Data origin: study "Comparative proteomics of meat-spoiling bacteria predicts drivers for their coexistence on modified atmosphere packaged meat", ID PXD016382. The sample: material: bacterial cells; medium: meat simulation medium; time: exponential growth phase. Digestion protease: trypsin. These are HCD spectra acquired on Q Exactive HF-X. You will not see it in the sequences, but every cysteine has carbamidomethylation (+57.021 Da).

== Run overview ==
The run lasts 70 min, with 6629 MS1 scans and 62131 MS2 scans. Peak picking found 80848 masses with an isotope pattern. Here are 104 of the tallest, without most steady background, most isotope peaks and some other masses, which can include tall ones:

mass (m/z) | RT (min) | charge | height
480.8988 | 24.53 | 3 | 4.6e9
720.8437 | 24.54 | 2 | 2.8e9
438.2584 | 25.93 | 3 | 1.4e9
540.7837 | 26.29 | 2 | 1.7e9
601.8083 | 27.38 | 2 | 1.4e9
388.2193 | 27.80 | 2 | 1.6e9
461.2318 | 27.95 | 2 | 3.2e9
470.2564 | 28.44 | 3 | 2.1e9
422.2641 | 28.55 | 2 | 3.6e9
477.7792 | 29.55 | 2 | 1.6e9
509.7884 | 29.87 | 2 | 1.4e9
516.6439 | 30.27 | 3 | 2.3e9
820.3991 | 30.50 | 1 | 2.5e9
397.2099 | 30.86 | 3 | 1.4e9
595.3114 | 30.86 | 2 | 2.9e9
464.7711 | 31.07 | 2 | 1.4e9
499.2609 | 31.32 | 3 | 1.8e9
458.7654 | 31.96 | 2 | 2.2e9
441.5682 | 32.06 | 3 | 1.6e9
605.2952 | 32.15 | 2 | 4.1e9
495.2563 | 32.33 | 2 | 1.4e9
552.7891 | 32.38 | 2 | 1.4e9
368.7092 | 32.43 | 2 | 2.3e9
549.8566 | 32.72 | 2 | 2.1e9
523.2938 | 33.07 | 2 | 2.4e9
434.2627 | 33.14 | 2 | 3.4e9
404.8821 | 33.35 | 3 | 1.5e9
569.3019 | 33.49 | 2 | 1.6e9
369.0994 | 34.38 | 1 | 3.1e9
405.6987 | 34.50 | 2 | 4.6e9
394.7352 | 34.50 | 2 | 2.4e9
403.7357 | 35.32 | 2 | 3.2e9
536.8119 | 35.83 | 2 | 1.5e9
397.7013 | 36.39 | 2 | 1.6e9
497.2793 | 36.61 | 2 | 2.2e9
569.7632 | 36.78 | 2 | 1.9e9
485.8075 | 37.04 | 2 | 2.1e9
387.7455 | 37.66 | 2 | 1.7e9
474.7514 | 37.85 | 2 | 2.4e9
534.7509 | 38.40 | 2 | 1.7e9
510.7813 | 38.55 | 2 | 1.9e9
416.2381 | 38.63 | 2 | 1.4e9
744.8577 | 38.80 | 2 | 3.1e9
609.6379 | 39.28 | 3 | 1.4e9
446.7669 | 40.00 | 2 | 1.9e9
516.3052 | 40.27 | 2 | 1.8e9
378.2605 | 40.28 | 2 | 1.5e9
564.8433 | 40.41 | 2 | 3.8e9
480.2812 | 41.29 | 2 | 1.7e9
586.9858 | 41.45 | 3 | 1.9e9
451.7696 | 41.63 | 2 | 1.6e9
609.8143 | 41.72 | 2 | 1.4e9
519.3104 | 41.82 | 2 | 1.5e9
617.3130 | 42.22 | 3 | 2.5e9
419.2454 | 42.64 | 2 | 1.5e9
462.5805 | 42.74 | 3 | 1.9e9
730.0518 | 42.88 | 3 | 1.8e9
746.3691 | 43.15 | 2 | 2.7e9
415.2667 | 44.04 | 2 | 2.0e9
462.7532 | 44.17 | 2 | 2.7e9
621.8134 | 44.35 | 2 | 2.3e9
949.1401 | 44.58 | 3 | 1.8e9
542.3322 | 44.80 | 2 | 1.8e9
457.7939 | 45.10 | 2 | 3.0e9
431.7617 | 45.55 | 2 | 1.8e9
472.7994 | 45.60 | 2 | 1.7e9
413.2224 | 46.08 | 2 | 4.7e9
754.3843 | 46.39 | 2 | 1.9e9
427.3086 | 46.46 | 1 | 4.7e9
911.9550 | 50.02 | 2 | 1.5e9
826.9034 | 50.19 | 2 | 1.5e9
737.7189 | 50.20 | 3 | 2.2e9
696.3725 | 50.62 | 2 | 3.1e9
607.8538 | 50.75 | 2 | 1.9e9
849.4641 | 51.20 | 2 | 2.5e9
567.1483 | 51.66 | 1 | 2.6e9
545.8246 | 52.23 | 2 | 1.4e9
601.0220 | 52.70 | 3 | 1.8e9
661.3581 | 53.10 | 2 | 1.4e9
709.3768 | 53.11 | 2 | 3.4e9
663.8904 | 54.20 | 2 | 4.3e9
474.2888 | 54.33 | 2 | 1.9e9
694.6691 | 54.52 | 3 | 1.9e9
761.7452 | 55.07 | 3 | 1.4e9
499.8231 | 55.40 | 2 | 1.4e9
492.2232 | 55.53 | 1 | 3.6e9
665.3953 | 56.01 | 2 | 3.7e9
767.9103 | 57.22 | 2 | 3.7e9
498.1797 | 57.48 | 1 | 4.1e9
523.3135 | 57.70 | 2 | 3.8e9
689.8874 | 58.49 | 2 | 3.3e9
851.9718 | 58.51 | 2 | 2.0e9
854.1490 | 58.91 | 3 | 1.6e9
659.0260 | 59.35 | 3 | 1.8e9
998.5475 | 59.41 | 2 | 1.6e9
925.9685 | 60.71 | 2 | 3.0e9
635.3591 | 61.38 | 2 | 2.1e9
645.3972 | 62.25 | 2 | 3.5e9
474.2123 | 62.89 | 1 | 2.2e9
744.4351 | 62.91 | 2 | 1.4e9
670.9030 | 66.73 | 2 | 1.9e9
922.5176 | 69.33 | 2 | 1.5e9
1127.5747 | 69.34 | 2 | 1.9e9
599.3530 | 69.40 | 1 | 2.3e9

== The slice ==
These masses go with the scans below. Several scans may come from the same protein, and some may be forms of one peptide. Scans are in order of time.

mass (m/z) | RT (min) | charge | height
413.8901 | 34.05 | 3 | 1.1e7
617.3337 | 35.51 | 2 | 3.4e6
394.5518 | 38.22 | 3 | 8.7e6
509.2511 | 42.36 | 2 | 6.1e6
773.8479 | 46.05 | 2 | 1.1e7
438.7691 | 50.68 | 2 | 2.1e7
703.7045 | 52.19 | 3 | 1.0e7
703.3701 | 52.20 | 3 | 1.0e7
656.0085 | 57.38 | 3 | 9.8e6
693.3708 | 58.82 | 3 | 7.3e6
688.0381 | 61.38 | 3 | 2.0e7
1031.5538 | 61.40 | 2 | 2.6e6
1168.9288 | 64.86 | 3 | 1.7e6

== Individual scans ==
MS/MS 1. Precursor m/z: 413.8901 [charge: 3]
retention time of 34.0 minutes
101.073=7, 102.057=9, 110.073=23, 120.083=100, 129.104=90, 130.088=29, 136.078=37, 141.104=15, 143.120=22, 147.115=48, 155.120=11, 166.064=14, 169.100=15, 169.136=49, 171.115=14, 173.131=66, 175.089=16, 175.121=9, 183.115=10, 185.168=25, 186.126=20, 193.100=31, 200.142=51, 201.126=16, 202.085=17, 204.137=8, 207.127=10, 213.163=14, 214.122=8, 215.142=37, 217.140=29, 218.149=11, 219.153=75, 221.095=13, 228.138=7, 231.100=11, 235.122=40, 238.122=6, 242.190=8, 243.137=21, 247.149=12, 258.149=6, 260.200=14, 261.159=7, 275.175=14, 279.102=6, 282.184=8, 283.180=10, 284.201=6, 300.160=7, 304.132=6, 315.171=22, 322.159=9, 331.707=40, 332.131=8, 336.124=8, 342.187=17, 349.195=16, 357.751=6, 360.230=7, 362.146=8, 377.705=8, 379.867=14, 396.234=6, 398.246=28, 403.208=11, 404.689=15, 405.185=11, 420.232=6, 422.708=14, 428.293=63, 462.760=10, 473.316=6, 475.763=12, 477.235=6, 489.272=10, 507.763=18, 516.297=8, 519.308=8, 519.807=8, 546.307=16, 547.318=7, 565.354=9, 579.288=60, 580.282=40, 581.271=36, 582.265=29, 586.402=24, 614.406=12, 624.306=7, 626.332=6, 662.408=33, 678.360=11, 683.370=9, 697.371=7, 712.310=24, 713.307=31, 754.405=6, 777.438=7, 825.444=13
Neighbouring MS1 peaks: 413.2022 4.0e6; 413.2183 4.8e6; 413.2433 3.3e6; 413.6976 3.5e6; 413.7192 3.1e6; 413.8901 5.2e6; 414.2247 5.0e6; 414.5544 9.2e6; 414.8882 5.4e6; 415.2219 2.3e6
Peaks accounted for: y1 (147.115), y2 (260.200), y4 (428.293), y5 (565.354), y5^2 (283.180), y6 (662.408), y6^2 (331.707), y7 (777.438), b2 (243.137), b3 (300.160), y1-18 (129.104), y1-17 (130.088), y2-18 (242.190), a2 (215.142), E immonium (102.057), H immonium (110.073), Y immonium (136.078)
ID: IEGYDPHPAIK
Match confidence: near certain
Protein: Thymidylate synthase (thyA, A0AAW9JVE3)
Probable second peptide in the scan: NIGIM[+15.9949]AHVDAGK [z=3] - y2 (204.137), b2 (228.138), y3 (275.175), b4 (398.246), y5 (489.272), y6 (626.332), y7 (697.371)

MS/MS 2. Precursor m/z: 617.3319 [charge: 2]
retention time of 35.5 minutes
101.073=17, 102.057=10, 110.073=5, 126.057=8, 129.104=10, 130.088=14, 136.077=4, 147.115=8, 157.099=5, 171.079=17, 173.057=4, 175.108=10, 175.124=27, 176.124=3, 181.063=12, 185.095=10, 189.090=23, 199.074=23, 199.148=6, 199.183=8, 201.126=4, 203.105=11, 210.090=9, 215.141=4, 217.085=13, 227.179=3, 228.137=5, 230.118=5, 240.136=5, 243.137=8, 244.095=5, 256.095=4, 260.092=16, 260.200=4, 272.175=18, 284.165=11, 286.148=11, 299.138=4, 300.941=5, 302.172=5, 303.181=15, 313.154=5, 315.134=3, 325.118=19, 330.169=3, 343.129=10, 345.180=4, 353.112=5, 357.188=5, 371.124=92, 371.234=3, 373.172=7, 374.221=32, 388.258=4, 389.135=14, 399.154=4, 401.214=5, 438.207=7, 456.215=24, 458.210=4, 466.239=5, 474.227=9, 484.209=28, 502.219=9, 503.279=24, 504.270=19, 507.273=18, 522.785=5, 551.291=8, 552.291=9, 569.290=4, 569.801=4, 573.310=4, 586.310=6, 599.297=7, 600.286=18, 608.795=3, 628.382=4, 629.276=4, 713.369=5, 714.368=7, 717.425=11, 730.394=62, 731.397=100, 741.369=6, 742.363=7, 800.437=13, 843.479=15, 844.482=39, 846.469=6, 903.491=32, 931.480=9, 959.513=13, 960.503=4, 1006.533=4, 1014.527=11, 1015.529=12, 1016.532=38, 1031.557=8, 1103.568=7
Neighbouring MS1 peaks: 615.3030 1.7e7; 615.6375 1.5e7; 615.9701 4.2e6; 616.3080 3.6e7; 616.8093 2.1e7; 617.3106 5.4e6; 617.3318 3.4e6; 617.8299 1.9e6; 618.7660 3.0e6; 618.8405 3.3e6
Peaks accounted for: y1 (147.115), y2 (260.200), y3 (388.258), y6 (717.425), y7 (846.469), y8 (903.491), y9 (1031.557), b2 (203.105), y1-18 (129.104), y1-17 (130.088), y3-17 (371.234), y9-17 (1014.527), y9-18^2 (507.273), b2-18 (185.095), b3-18 (313.154), a2 (175.108), Q immonium (101.073), E immonium (102.057)
ID: TTQGETIDQLK
Match confidence: very likely
Protein: Thymidylate synthase (thyA, A0AAW9JVE3)
Probable second peptide in the scan: ESGDLINEAQR [z=2] - b2 (217.085), y2 (303.181), y3 (374.221), b4 (389.135), b5 (502.219), y6 (730.394), y7 (843.479), y9 (1015.529)

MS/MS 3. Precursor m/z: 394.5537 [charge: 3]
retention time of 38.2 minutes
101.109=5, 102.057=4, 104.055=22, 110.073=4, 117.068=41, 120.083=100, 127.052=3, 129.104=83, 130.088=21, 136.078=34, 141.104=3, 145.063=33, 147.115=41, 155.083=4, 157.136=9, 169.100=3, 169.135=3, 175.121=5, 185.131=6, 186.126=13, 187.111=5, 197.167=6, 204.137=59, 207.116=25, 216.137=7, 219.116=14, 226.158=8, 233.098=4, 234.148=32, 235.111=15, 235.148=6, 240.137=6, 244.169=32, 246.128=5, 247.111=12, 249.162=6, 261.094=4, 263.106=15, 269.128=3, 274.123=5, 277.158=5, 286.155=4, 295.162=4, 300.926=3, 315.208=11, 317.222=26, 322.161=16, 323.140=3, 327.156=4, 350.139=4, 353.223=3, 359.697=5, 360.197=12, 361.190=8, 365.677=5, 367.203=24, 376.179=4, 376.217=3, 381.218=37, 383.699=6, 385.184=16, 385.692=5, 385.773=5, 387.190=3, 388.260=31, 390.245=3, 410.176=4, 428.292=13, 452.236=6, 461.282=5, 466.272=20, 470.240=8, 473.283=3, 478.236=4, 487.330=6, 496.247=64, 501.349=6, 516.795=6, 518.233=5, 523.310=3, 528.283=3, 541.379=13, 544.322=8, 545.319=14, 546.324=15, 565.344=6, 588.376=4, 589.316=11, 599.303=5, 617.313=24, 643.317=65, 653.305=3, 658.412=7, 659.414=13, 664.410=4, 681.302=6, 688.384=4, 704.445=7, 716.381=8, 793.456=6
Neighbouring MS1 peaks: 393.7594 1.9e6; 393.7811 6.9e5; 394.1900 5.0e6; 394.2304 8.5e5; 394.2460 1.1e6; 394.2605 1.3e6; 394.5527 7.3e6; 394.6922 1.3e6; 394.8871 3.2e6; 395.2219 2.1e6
Peaks accounted for: y1 (147.115), y2 (204.137), y3 (317.222), y4 (388.260), y5 (501.349), y6 (664.410), y7 (793.456), y8^2 (461.282), b2 (261.094), b4 (518.233), b5 (681.302), y1-18 (129.104), y1-17 (130.088), y2-18 (186.126), y2-17 (187.111), y9-18^2 (516.795), a2 (233.098), a5 (653.305), int EKE (387.190), K immonium (101.109), E immonium (102.057), M immonium (104.055), Y immonium (136.078)
ID: MEKEYLALGK
Match confidence: very likely
Protein: Thymidylate synthase (thyA, A0AAW9JVE3)
Probable second peptide in the scan: ERPSFVVYGK [z=3] - b2 (286.155), y3 (367.203), y4 (466.272), b4 (470.240), y5 (565.344), b5 (617.313), b6 (716.381)

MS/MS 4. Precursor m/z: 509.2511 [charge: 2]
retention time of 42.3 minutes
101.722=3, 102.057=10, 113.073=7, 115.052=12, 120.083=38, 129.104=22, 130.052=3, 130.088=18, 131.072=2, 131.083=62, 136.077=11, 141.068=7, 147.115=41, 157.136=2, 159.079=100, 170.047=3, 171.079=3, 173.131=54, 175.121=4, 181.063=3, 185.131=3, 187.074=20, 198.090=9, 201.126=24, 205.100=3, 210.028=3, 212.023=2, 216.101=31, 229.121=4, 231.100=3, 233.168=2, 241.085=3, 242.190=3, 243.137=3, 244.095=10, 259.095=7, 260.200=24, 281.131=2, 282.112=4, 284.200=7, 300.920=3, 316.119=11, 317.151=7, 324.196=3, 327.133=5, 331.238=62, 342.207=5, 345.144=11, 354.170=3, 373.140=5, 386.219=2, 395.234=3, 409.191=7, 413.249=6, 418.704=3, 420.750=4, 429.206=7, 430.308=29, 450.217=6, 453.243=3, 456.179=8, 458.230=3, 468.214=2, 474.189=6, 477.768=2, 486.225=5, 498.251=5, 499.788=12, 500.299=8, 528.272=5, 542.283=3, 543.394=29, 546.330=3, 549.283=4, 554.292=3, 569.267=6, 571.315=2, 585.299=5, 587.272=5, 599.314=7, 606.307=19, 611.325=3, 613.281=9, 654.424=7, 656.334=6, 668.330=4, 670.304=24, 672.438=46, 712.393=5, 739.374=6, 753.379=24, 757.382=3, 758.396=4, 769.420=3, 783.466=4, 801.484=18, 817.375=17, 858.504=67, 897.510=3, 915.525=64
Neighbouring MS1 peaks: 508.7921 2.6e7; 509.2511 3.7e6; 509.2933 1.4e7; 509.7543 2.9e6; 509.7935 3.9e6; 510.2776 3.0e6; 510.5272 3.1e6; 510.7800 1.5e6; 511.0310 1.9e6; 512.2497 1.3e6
Peaks accounted for: y1 (175.121), y3 (450.217), y4 (613.281), y5 (670.304), y6 (817.375), y6^2 (409.191), b2 (201.126), y3-64 (386.219), y4-64 (549.283), y5-64 (606.307), y6-64 (753.379), a2 (173.131), F immonium (120.083), Y immonium (136.077)
ID: SLFGYQM[+15.9949]R
Match confidence: near certain
Protein: Thymidylate synthase (thyA, A0AAW9JVE3)
Probable second peptide in the scan: TGGEELVALK [z=2] - y1 (147.115), b2 (159.079), b3 (216.101), y2 (260.200), y3 (331.238), b4 (345.144), y4 (430.308), b5 (474.189), y5 (543.394), b6 (587.272), y6 (672.438), b8 (757.382), y7 (801.484), y8 (858.504), y9 (915.525)

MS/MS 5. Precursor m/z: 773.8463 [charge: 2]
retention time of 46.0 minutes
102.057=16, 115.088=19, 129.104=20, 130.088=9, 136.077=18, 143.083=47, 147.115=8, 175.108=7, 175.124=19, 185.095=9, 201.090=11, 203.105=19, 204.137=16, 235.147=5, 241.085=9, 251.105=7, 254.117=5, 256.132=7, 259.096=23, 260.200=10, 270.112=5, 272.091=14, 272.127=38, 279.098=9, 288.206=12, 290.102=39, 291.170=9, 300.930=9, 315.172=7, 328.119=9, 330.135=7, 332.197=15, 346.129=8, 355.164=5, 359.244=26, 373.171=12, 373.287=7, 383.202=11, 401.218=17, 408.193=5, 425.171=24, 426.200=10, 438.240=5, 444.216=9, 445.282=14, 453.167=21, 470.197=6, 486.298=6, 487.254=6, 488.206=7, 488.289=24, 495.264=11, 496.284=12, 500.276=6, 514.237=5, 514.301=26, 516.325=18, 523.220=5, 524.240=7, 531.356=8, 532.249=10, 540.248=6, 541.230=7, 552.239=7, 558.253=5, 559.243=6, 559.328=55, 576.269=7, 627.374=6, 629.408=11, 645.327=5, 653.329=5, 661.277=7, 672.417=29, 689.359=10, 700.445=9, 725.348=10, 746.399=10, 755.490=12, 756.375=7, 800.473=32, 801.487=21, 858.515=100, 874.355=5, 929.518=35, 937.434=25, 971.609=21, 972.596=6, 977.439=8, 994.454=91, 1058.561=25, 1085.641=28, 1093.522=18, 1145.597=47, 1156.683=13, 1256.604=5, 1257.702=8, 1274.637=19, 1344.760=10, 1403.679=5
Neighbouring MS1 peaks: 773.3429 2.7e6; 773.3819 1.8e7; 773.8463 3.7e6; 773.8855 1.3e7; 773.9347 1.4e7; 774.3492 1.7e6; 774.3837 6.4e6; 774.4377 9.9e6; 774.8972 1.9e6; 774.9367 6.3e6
Peaks accounted for: y1 (175.124), y6 (725.348), y8 (937.434), y9 (994.454), y10 (1093.522), b3 (290.102), b4 (453.167), b5 (552.239), b3-18 (272.091), a4 (425.171), a5 (524.240), Y immonium (136.077)
ID: SSDYVGPDMTNFGR at M+1
Match confidence: very likely
Protein: Thymidylate synthase (thyA, A0AAW9JVE3)

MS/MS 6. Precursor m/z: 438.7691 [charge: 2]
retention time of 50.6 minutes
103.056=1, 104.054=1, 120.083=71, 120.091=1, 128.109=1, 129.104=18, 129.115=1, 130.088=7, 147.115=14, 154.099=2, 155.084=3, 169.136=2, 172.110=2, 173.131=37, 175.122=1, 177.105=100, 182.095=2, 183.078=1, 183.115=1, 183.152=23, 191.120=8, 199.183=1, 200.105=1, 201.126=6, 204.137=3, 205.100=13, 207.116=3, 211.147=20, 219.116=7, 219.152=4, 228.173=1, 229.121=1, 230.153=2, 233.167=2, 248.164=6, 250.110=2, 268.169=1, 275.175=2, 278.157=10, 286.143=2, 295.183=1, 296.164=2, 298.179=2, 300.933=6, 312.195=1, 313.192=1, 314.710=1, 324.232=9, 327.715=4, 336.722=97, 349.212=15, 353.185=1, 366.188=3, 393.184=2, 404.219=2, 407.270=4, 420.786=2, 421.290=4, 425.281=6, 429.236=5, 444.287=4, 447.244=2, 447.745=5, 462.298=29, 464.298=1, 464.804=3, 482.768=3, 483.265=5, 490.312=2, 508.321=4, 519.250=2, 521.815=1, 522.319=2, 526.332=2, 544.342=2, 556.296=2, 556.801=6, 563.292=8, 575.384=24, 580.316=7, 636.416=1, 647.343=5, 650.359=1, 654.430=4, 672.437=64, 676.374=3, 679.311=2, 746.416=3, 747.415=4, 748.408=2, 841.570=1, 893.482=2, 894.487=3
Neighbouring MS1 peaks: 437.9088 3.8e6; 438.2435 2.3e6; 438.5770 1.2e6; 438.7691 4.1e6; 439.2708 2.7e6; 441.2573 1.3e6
Peaks accounted for: y1 (147.115), y2 (248.164), y3 (349.212), y4 (462.298), y5 (575.384), y6 (672.437), y6^2 (336.722), b2 (205.100), y1-18 (129.104), y1-17 (130.088), y2-18 (230.153), y4-18 (444.287), y6-18 (654.430), y6-18^2 (327.715), a2 (177.105), int PL-28 (183.152), int PL (211.147), int PLL (324.232), int PLLT (425.281), int PLLTT (526.332), F immonium (120.083)
ID: GFPLLTTK
Match confidence: near certain
Protein: Thymidylate synthase (thyA, A0AAW9JVE3)
Probable second peptide in the scan: SLFAFVKDEAGK [z=3] - b2 (201.126), y2 (204.137), y3 (275.175), y4 (404.219), y5 (519.250), y6 (647.343), y7 (746.416), y8 (893.482)

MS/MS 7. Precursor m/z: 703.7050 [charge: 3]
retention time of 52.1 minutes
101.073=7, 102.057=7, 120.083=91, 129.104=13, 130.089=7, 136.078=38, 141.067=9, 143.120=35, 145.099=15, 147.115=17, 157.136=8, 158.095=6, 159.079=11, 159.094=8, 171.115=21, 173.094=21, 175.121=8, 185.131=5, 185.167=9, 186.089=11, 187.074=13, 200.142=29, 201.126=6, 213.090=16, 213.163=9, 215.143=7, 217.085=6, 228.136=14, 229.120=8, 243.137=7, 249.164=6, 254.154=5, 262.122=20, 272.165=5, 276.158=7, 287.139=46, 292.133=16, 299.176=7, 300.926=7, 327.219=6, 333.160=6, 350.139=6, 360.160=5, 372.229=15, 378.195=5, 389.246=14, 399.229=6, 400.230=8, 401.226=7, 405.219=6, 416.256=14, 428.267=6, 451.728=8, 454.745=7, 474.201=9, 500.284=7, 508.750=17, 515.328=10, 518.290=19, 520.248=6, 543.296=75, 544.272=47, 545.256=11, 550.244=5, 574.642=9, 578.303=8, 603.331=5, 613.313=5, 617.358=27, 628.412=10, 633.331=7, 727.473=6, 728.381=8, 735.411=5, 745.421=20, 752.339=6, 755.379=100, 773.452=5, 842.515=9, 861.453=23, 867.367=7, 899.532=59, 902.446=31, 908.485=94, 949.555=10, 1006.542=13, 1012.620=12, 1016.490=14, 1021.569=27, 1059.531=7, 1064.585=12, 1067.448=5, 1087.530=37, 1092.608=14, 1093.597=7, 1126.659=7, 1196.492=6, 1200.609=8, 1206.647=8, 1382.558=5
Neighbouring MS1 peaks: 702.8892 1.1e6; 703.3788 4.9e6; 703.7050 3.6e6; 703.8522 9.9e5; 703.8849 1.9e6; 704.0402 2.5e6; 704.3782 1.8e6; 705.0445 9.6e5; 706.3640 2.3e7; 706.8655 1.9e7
Peaks accounted for: y1 (147.115), y2 (276.158), y3 (389.246), y4 (518.290), y5 (617.358), y6 (745.421), y7 (908.485), y7^2 (454.745), y8 (1021.569), y9 (1092.608), y10 (1206.647), b3 (327.219), b4 (428.267), b5 (543.296), b7 (755.379), b7^2 (378.195), b8 (902.446), b8^2 (451.728), b9 (1016.490), b9^2 (508.750), b10 (1087.530), b10^2 (544.272), b11 (1200.609), y1-18 (129.104), y1-17 (130.089), a10 (1059.531), int AV-28 (143.120), int AI-28 (157.136), int NA-28 (158.095), int AV (171.115), int AI (185.131), int NA (186.089), int QV-28 (200.142), int VT (201.126), int DP (213.090), int EL-28 (215.143), int TD (217.085), int QV (228.136), int VE (229.120), int EL (243.137), int AVT-18 (254.154), int FN (262.122), int AVT (272.165), int YQ (292.133), int NAI (299.176), int FNA (333.160), int PDF (360.160), int IYQ (405.219), int YQVE (520.248), Q immonium (101.073), E immonium (102.057), F immonium (120.083), Y immonium (136.078)
ID: RAVTDPDFNAIYQVELEK at M+1
Match confidence: near certain
Protein: Thymidylate synthase (thyA, A0AAW9JVE3)

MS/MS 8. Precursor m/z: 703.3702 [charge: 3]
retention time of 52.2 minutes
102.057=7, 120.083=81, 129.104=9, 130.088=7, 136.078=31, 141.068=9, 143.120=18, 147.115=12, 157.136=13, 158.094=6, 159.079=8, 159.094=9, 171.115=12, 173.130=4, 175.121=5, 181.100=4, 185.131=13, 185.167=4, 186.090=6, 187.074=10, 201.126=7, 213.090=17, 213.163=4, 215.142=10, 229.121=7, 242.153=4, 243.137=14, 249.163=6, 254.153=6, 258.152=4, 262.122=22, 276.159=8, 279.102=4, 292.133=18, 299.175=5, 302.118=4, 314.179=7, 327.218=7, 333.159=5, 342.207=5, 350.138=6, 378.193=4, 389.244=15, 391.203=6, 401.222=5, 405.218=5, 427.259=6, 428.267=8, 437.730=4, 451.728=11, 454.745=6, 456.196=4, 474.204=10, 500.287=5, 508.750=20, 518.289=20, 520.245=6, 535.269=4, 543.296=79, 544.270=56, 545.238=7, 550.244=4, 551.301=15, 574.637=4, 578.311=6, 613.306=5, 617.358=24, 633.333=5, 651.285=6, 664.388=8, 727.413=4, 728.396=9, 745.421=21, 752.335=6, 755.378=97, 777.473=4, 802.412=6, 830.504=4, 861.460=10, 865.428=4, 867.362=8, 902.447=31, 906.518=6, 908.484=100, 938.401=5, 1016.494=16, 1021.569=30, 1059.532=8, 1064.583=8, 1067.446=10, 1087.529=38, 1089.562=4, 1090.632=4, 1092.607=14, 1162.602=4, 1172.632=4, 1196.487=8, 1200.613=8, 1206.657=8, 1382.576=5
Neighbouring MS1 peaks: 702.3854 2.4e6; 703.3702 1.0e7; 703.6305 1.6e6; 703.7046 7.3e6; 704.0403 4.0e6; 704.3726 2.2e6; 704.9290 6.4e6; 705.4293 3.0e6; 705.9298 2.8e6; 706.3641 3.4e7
Peaks accounted for: y1 (147.115), y2 (276.159), y3 (389.244), y4 (518.289), y5 (617.358), y6 (745.421), y7 (908.484), y7^2 (454.745), y8 (1021.569), y9 (1092.607), y10 (1206.657), b3 (327.218), b4 (428.267), b5 (543.296), b7 (755.378), b7^2 (378.193), b8 (902.447), b8^2 (451.728), b9 (1016.494), b9^2 (508.750), b10 (1087.529), b10^2 (544.270), b11 (1200.613), y1-18 (129.104), y1-17 (130.088), y6-18 (727.413), y6-17 (728.396), b10-18^2 (535.269), a10 (1059.532), int AV-28 (143.120), int AI-28 (157.136), int NA-28 (158.094), int AV (171.115), int VT-28 (173.130), int AI (185.131), int NA (186.090), int VT (201.126), int DP (213.090), int EL-28 (215.142), int VE (229.121), int EL (243.137), int FN (262.122), int YQ (292.133), int NAI (299.175), int FNA (333.159), int VEL (342.207), int YQV (391.203), int IYQ (405.218), int PDFN (474.204), int YQVE (520.245), int PDFNA (545.238), E immonium (102.057), F immonium (120.083), Y immonium (136.078)
ID: RAVTDPDFNAIYQVELEK
Match confidence: near certain
Protein: Thymidylate synthase (thyA, A0AAW9JVE3)

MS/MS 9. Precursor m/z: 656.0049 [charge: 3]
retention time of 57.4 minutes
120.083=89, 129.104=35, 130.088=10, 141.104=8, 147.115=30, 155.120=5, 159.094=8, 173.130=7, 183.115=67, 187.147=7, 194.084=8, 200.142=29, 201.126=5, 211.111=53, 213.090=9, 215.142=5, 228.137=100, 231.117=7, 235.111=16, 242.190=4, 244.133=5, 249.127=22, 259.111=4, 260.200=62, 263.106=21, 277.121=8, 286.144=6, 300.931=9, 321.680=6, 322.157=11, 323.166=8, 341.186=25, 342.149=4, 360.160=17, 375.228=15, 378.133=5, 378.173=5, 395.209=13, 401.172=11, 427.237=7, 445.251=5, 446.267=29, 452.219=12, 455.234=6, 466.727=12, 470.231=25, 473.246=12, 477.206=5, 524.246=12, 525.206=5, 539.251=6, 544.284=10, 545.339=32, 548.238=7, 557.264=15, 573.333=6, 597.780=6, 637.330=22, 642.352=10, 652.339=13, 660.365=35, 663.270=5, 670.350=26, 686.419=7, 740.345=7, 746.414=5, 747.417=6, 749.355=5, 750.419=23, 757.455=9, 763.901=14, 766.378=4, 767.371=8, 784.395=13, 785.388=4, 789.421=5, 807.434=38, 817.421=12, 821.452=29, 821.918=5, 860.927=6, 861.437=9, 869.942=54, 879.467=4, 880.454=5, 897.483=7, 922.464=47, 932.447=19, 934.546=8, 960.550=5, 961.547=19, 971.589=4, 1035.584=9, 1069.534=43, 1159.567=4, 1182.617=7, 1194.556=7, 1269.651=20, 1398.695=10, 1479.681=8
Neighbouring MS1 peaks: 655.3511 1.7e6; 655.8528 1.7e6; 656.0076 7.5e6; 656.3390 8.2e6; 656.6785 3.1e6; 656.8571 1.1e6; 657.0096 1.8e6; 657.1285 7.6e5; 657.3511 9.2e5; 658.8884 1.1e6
Peaks accounted for: y1 (147.115), y2 (260.200), y3 (375.228), y4 (446.267), y5 (545.339), y6 (660.365), y7 (807.434), y8 (922.464), y9 (1069.534), y10 (1182.617), y11 (1269.651), y12 (1398.695), y13^2 (763.901), y15^2 (869.942), b2 (228.137), b7 (784.395), b8 (897.483), b10 (1159.567), y1-18 (129.104), y1-17 (130.088), y2-18 (242.190), y6-18 (642.352), y6-18^2 (321.680), y7-18 (789.421), b2-17 (211.111), b7-18 (766.378), b7-17 (767.371), b8-18 (879.467), b8-17 (880.454), a2 (200.142), int SI-28 (173.130), int SI-18 (183.115), int SI (201.126), int PD (213.090), int FD-28 (235.111), int DK (244.133), int FD (263.106), int DVA (286.144), int PDK (341.186), int DFD (378.133), int DVAD (401.172), int NPDK (455.234), int PDKE (470.231), int DFDV (477.206), int FDFD (525.206), int PDKES (557.264), int PDKESI (670.350), F immonium (120.083)
ID: LNPDKESIFDFDVADIK
Match confidence: near certain
Protein: Thymidylate synthase (thyA, A0AAW9JVE3)

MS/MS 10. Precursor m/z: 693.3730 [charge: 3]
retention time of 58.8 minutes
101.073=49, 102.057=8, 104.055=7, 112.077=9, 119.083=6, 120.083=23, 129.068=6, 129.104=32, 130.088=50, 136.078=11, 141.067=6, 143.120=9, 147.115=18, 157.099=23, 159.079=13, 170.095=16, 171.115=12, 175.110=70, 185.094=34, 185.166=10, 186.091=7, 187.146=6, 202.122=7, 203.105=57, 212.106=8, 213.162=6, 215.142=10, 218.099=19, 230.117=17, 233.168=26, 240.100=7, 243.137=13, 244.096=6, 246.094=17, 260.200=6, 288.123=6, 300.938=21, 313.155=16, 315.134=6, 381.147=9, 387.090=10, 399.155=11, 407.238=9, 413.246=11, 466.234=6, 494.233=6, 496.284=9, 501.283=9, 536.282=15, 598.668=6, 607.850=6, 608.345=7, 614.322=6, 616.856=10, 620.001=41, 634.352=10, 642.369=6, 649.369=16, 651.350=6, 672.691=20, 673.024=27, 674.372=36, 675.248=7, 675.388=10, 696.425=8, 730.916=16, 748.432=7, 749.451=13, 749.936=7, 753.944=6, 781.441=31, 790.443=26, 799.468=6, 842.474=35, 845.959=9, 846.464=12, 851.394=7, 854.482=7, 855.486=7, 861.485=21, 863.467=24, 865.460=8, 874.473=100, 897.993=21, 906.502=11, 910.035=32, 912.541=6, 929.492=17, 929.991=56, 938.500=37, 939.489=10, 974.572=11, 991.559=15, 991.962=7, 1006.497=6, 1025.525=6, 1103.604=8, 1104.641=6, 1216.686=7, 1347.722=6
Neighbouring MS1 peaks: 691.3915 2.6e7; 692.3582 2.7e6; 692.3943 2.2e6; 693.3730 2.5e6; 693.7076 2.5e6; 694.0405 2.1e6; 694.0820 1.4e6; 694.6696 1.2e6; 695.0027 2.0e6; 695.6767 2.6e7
Against scan 2, the neutral mass is about 844.45 Da heavier. Recurring here: that scan's b2, y1 and y2.
Peaks accounted for: y1 (147.115), y2 (260.200), y3 (407.238), y4 (536.282), y5 (649.369), y6 (748.432), y7 (863.467), y8 (991.559), y8^2 (496.284), y9 (1104.641), y10^2 (616.856), y11 (1347.722), y11^2 (674.372), y12^2 (730.916), y13^2 (781.441), y14^2 (845.959), y15^2 (874.473), y16^2 (938.500), b2 (203.105), y1-18 (129.104), y1-17 (130.088), y7-64 (799.468), y10-18^2 (607.850), y10-17^2 (608.345), y11-64^2 (642.369), y15-64^2 (842.474), y15-18^2 (865.460), y16-64^2 (906.502), y16-18^2 (929.492), y16-17^2 (929.991), b2-18 (185.094), b3-18 (313.155), a2 (175.110), int VI-28 (185.166), int QG (186.091), int TI-28 (187.146), int TQ-28 (202.122), int TQ-18 (212.106), int VI (213.162), int TI (215.142), int TQ (230.117), int IE (243.137), int DQ (244.096), int GET (288.123), int QGE (315.134), Q immonium (101.073), E immonium (102.057), M immonium (104.055), y14^2 M+1 (846.464)
ID: TTQGETIDQLKDVIEM[+15.9949]IK
Match confidence: near certain
Protein: Thymidylate synthase (thyA, A0AAW9JVE3)

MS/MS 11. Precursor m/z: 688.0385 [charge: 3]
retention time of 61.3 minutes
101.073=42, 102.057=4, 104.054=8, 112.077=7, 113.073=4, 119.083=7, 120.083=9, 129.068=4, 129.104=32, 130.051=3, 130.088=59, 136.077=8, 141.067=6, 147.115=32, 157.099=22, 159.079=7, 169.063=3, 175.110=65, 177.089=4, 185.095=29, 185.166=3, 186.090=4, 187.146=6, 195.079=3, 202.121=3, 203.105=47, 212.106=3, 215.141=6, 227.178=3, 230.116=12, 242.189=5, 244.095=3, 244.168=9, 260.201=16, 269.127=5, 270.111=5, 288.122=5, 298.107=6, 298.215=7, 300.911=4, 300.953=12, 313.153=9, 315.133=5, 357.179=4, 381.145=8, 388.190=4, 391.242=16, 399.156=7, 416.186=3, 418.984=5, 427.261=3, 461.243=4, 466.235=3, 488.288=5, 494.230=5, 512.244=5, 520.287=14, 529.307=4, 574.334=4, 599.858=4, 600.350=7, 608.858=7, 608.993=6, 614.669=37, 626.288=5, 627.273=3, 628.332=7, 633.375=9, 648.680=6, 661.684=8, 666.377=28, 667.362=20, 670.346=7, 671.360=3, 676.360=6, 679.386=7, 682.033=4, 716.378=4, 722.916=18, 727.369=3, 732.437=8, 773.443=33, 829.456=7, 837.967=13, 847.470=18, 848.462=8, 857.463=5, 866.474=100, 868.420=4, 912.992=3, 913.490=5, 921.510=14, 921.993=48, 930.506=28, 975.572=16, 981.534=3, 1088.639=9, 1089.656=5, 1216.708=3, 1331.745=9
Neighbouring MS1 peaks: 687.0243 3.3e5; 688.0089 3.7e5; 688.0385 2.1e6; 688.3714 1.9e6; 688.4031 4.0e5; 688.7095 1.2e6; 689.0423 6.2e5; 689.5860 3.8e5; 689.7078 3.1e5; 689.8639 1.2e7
Against scan 10, the neutral mass is about 16.00 Da lighter. The peaks in common include that scan's b2, y1 and y2. Moved by the same mass: that scan's y3 to 391.242, y4 to 520.287, y5 to 633.375, y6 to 732.437, y7 to 847.470.
Peaks accounted for: y1 (147.115), y2 (260.201), y3 (391.242), y4 (520.287), y5 (633.375), y6 (732.437), y7 (847.470), y8 (975.572), y8^2 (488.288), y9 (1088.639), y10 (1216.708), y10^2 (608.858), y11 (1331.745), y11^2 (666.377), y12^2 (722.916), y13^2 (773.443), y14^2 (837.967), y15^2 (866.474), y16^2 (930.506), b2 (203.105), b4 (388.190), y1-18 (129.104), y1-17 (130.088), y2-18 (242.189), y7-18 (829.456), y10-18^2 (599.858), y10-17^2 (600.350), y15-18^2 (857.463), y16-18^2 (921.510), y16-17^2 (921.993), b2-18 (185.095), b3-18 (313.153), a2 (175.110), precursor-18^3 (682.033), int QG (186.090), int TI-28 (187.146), int TQ-28 (202.121), int TQ-18 (212.106), int TI (215.141), int TQ (230.116), int DQ (244.095), int GET-18 (270.111), int GET (288.122), int QGE (315.133), int IDQ (357.179), int TQGE (416.186), Q immonium (101.073), E immonium (102.057), M immonium (104.054)
ID: TTQGETIDQLKDVIEMIK
Match confidence: near certain
Protein: Thymidylate synthase (thyA, A0AAW9JVE3)

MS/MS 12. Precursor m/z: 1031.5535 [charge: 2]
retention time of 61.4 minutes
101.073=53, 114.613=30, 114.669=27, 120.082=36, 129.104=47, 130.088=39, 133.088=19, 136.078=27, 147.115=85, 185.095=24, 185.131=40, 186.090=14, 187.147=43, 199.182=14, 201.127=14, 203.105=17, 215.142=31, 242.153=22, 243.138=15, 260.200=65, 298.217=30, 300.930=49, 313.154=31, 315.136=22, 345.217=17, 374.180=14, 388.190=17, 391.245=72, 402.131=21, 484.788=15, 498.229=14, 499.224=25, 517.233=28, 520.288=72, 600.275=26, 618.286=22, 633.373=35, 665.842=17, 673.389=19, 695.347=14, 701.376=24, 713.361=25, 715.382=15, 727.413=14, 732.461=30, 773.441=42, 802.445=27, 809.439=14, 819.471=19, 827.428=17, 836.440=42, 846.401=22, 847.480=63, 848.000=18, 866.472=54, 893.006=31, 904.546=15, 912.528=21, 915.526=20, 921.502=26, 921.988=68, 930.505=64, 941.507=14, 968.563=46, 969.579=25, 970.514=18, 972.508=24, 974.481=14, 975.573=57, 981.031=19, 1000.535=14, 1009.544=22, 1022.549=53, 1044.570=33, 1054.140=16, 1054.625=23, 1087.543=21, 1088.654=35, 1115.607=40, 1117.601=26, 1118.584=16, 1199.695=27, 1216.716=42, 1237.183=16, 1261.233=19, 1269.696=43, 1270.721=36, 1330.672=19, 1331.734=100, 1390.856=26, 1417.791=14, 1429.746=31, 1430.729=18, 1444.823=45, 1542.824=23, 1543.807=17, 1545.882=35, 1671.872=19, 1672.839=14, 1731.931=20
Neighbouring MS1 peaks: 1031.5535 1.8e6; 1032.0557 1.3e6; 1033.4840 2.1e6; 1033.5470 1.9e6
The same neutral mass as scan 11, in a different charge state and at about the same time. The peaks in common include scan 11's y7, y8, y9, y10, y11, y13^2, y15^2 and y16^2.
Peaks accounted for: y1 (147.115), y2 (260.200), y3 (391.245), y4 (520.288), y5 (633.373), y7 (847.480), y8 (975.573), y9 (1088.654), y10 (1216.716), y11 (1331.734), y12 (1444.823), y13 (1545.882), y13^2 (773.441), y15 (1731.931), y15^2 (866.472), y16^2 (930.505), y17^2 (981.031), b2 (203.105), b4 (388.190), b5 (517.233), b6 (618.286), b8 (846.401), b10 (1087.543), b12 (1330.672), b12^2 (665.842), b13 (1429.746), b13^2 (715.382), b14 (1542.824), b15 (1671.872), b15^2 (836.440), y1-18 (129.104), y1-17 (130.088), y10-17 (1199.695), y16-18^2 (921.502), y16-17^2 (921.988), y17-17^2 (972.508), b2-18 (185.095), b3-18 (313.154), b5-18 (499.224), b6-18 (600.275), b7-18 (713.361), b15-18^2 (827.428), precursor-18^2 (1022.549), int QG (186.090), int TI-28 (187.147), int TI (215.142), int QL (242.153), int IE (243.138), int QGE (315.136), int IEM (374.180), Q immonium (101.073)
ID: TTQGETIDQLKDVIEMIK
Match confidence: near certain
Protein: Thymidylate synthase (thyA, A0AAW9JVE3)

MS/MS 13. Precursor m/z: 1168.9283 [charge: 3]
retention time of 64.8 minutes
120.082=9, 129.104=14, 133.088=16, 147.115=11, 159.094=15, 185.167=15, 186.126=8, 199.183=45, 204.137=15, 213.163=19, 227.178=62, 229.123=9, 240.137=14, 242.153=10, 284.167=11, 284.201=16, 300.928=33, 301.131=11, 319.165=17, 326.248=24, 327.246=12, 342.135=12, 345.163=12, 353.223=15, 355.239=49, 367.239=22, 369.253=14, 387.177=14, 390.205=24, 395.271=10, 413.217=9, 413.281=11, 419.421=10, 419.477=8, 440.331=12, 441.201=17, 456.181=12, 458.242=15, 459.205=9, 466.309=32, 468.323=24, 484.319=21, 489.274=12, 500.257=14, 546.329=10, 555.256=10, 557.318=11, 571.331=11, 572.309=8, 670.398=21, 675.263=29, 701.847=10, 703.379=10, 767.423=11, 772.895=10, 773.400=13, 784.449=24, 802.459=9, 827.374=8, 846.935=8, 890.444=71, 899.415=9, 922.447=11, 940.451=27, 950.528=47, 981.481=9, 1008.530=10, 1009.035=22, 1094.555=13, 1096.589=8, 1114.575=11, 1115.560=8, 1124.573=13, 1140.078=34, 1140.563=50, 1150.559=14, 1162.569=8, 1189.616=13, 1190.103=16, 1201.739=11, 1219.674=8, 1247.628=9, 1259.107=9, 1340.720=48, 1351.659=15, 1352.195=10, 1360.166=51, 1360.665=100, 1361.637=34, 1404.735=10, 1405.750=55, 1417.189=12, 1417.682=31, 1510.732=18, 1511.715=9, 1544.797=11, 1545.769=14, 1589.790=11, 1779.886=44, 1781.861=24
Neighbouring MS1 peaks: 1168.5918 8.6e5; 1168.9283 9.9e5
Peaks accounted for: y1 (147.115), y2 (204.137), y3 (319.165), y4 (390.205), y5 (489.274), y15 (1779.886), y15^2 (890.444), y20^2 (1140.078), y21^2 (1189.616), y24^2 (1360.166), y25^2 (1417.189), b2 (227.178), b3 (326.248), b4 (413.281), b5 (484.319), b6 (670.398), b7 (784.449), y1-18 (129.104), y2-18 (186.126), y24-17^2 (1351.659), b4-18 (395.271), b5-18 (466.309), b7-17 (767.423), a2 (199.183), int PED (342.135), int SAW (345.163), int PSMA (387.177), int PEDV (441.201), int NPED (456.181), int SAWN (459.205), int PSMAL (500.257), F immonium (120.082), W immonium (159.094), y24^2 M+1 (1360.665), y25^2 M+1 (1417.682)
ID: LIVSAWNPEDVPSMALPPCHTLFQFYVADGK at M+2
Match confidence: very likely
Protein: Thymidylate synthase (thyA, A0AAW9JVE3)

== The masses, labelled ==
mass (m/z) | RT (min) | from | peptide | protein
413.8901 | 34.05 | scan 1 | IEGYDPHPAIK | thyA
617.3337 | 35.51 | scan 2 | TTQGETIDQLK | thyA
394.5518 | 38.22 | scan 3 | MEKEYLALGK | thyA
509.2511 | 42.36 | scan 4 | SLFGYQM[+15.9949]R | thyA
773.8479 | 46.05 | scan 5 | SSDYVGPDMTNFGR at M+1 | thyA
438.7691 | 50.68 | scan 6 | GFPLLTTK | thyA
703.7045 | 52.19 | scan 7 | RAVTDPDFNAIYQVELEK at M+1 | thyA
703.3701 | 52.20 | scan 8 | RAVTDPDFNAIYQVELEK | thyA
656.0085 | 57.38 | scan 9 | LNPDKESIFDFDVADIK | thyA
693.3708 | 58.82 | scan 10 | TTQGETIDQLKDVIEM[+15.9949]IK | thyA
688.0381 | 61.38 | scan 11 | TTQGETIDQLKDVIEMIK | thyA
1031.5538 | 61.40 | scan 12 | TTQGETIDQLKDVIEMIK | thyA
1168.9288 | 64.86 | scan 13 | LIVSAWNPEDVPSMALPPCHTLFQFYVADGK at M+2 | thyA

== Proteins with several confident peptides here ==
- Scans 1, 2, 3, 4, 5, 6, 7, 8, 9, 10, 11, 12 and 13: 10 peptides of Thymidylate synthase (thyA, A0AAW9JVE3). These scans cover residues 1-10, 29-36, 42-49, 92-123, 154-171, 179-209 and 283-310 of its 315 residues.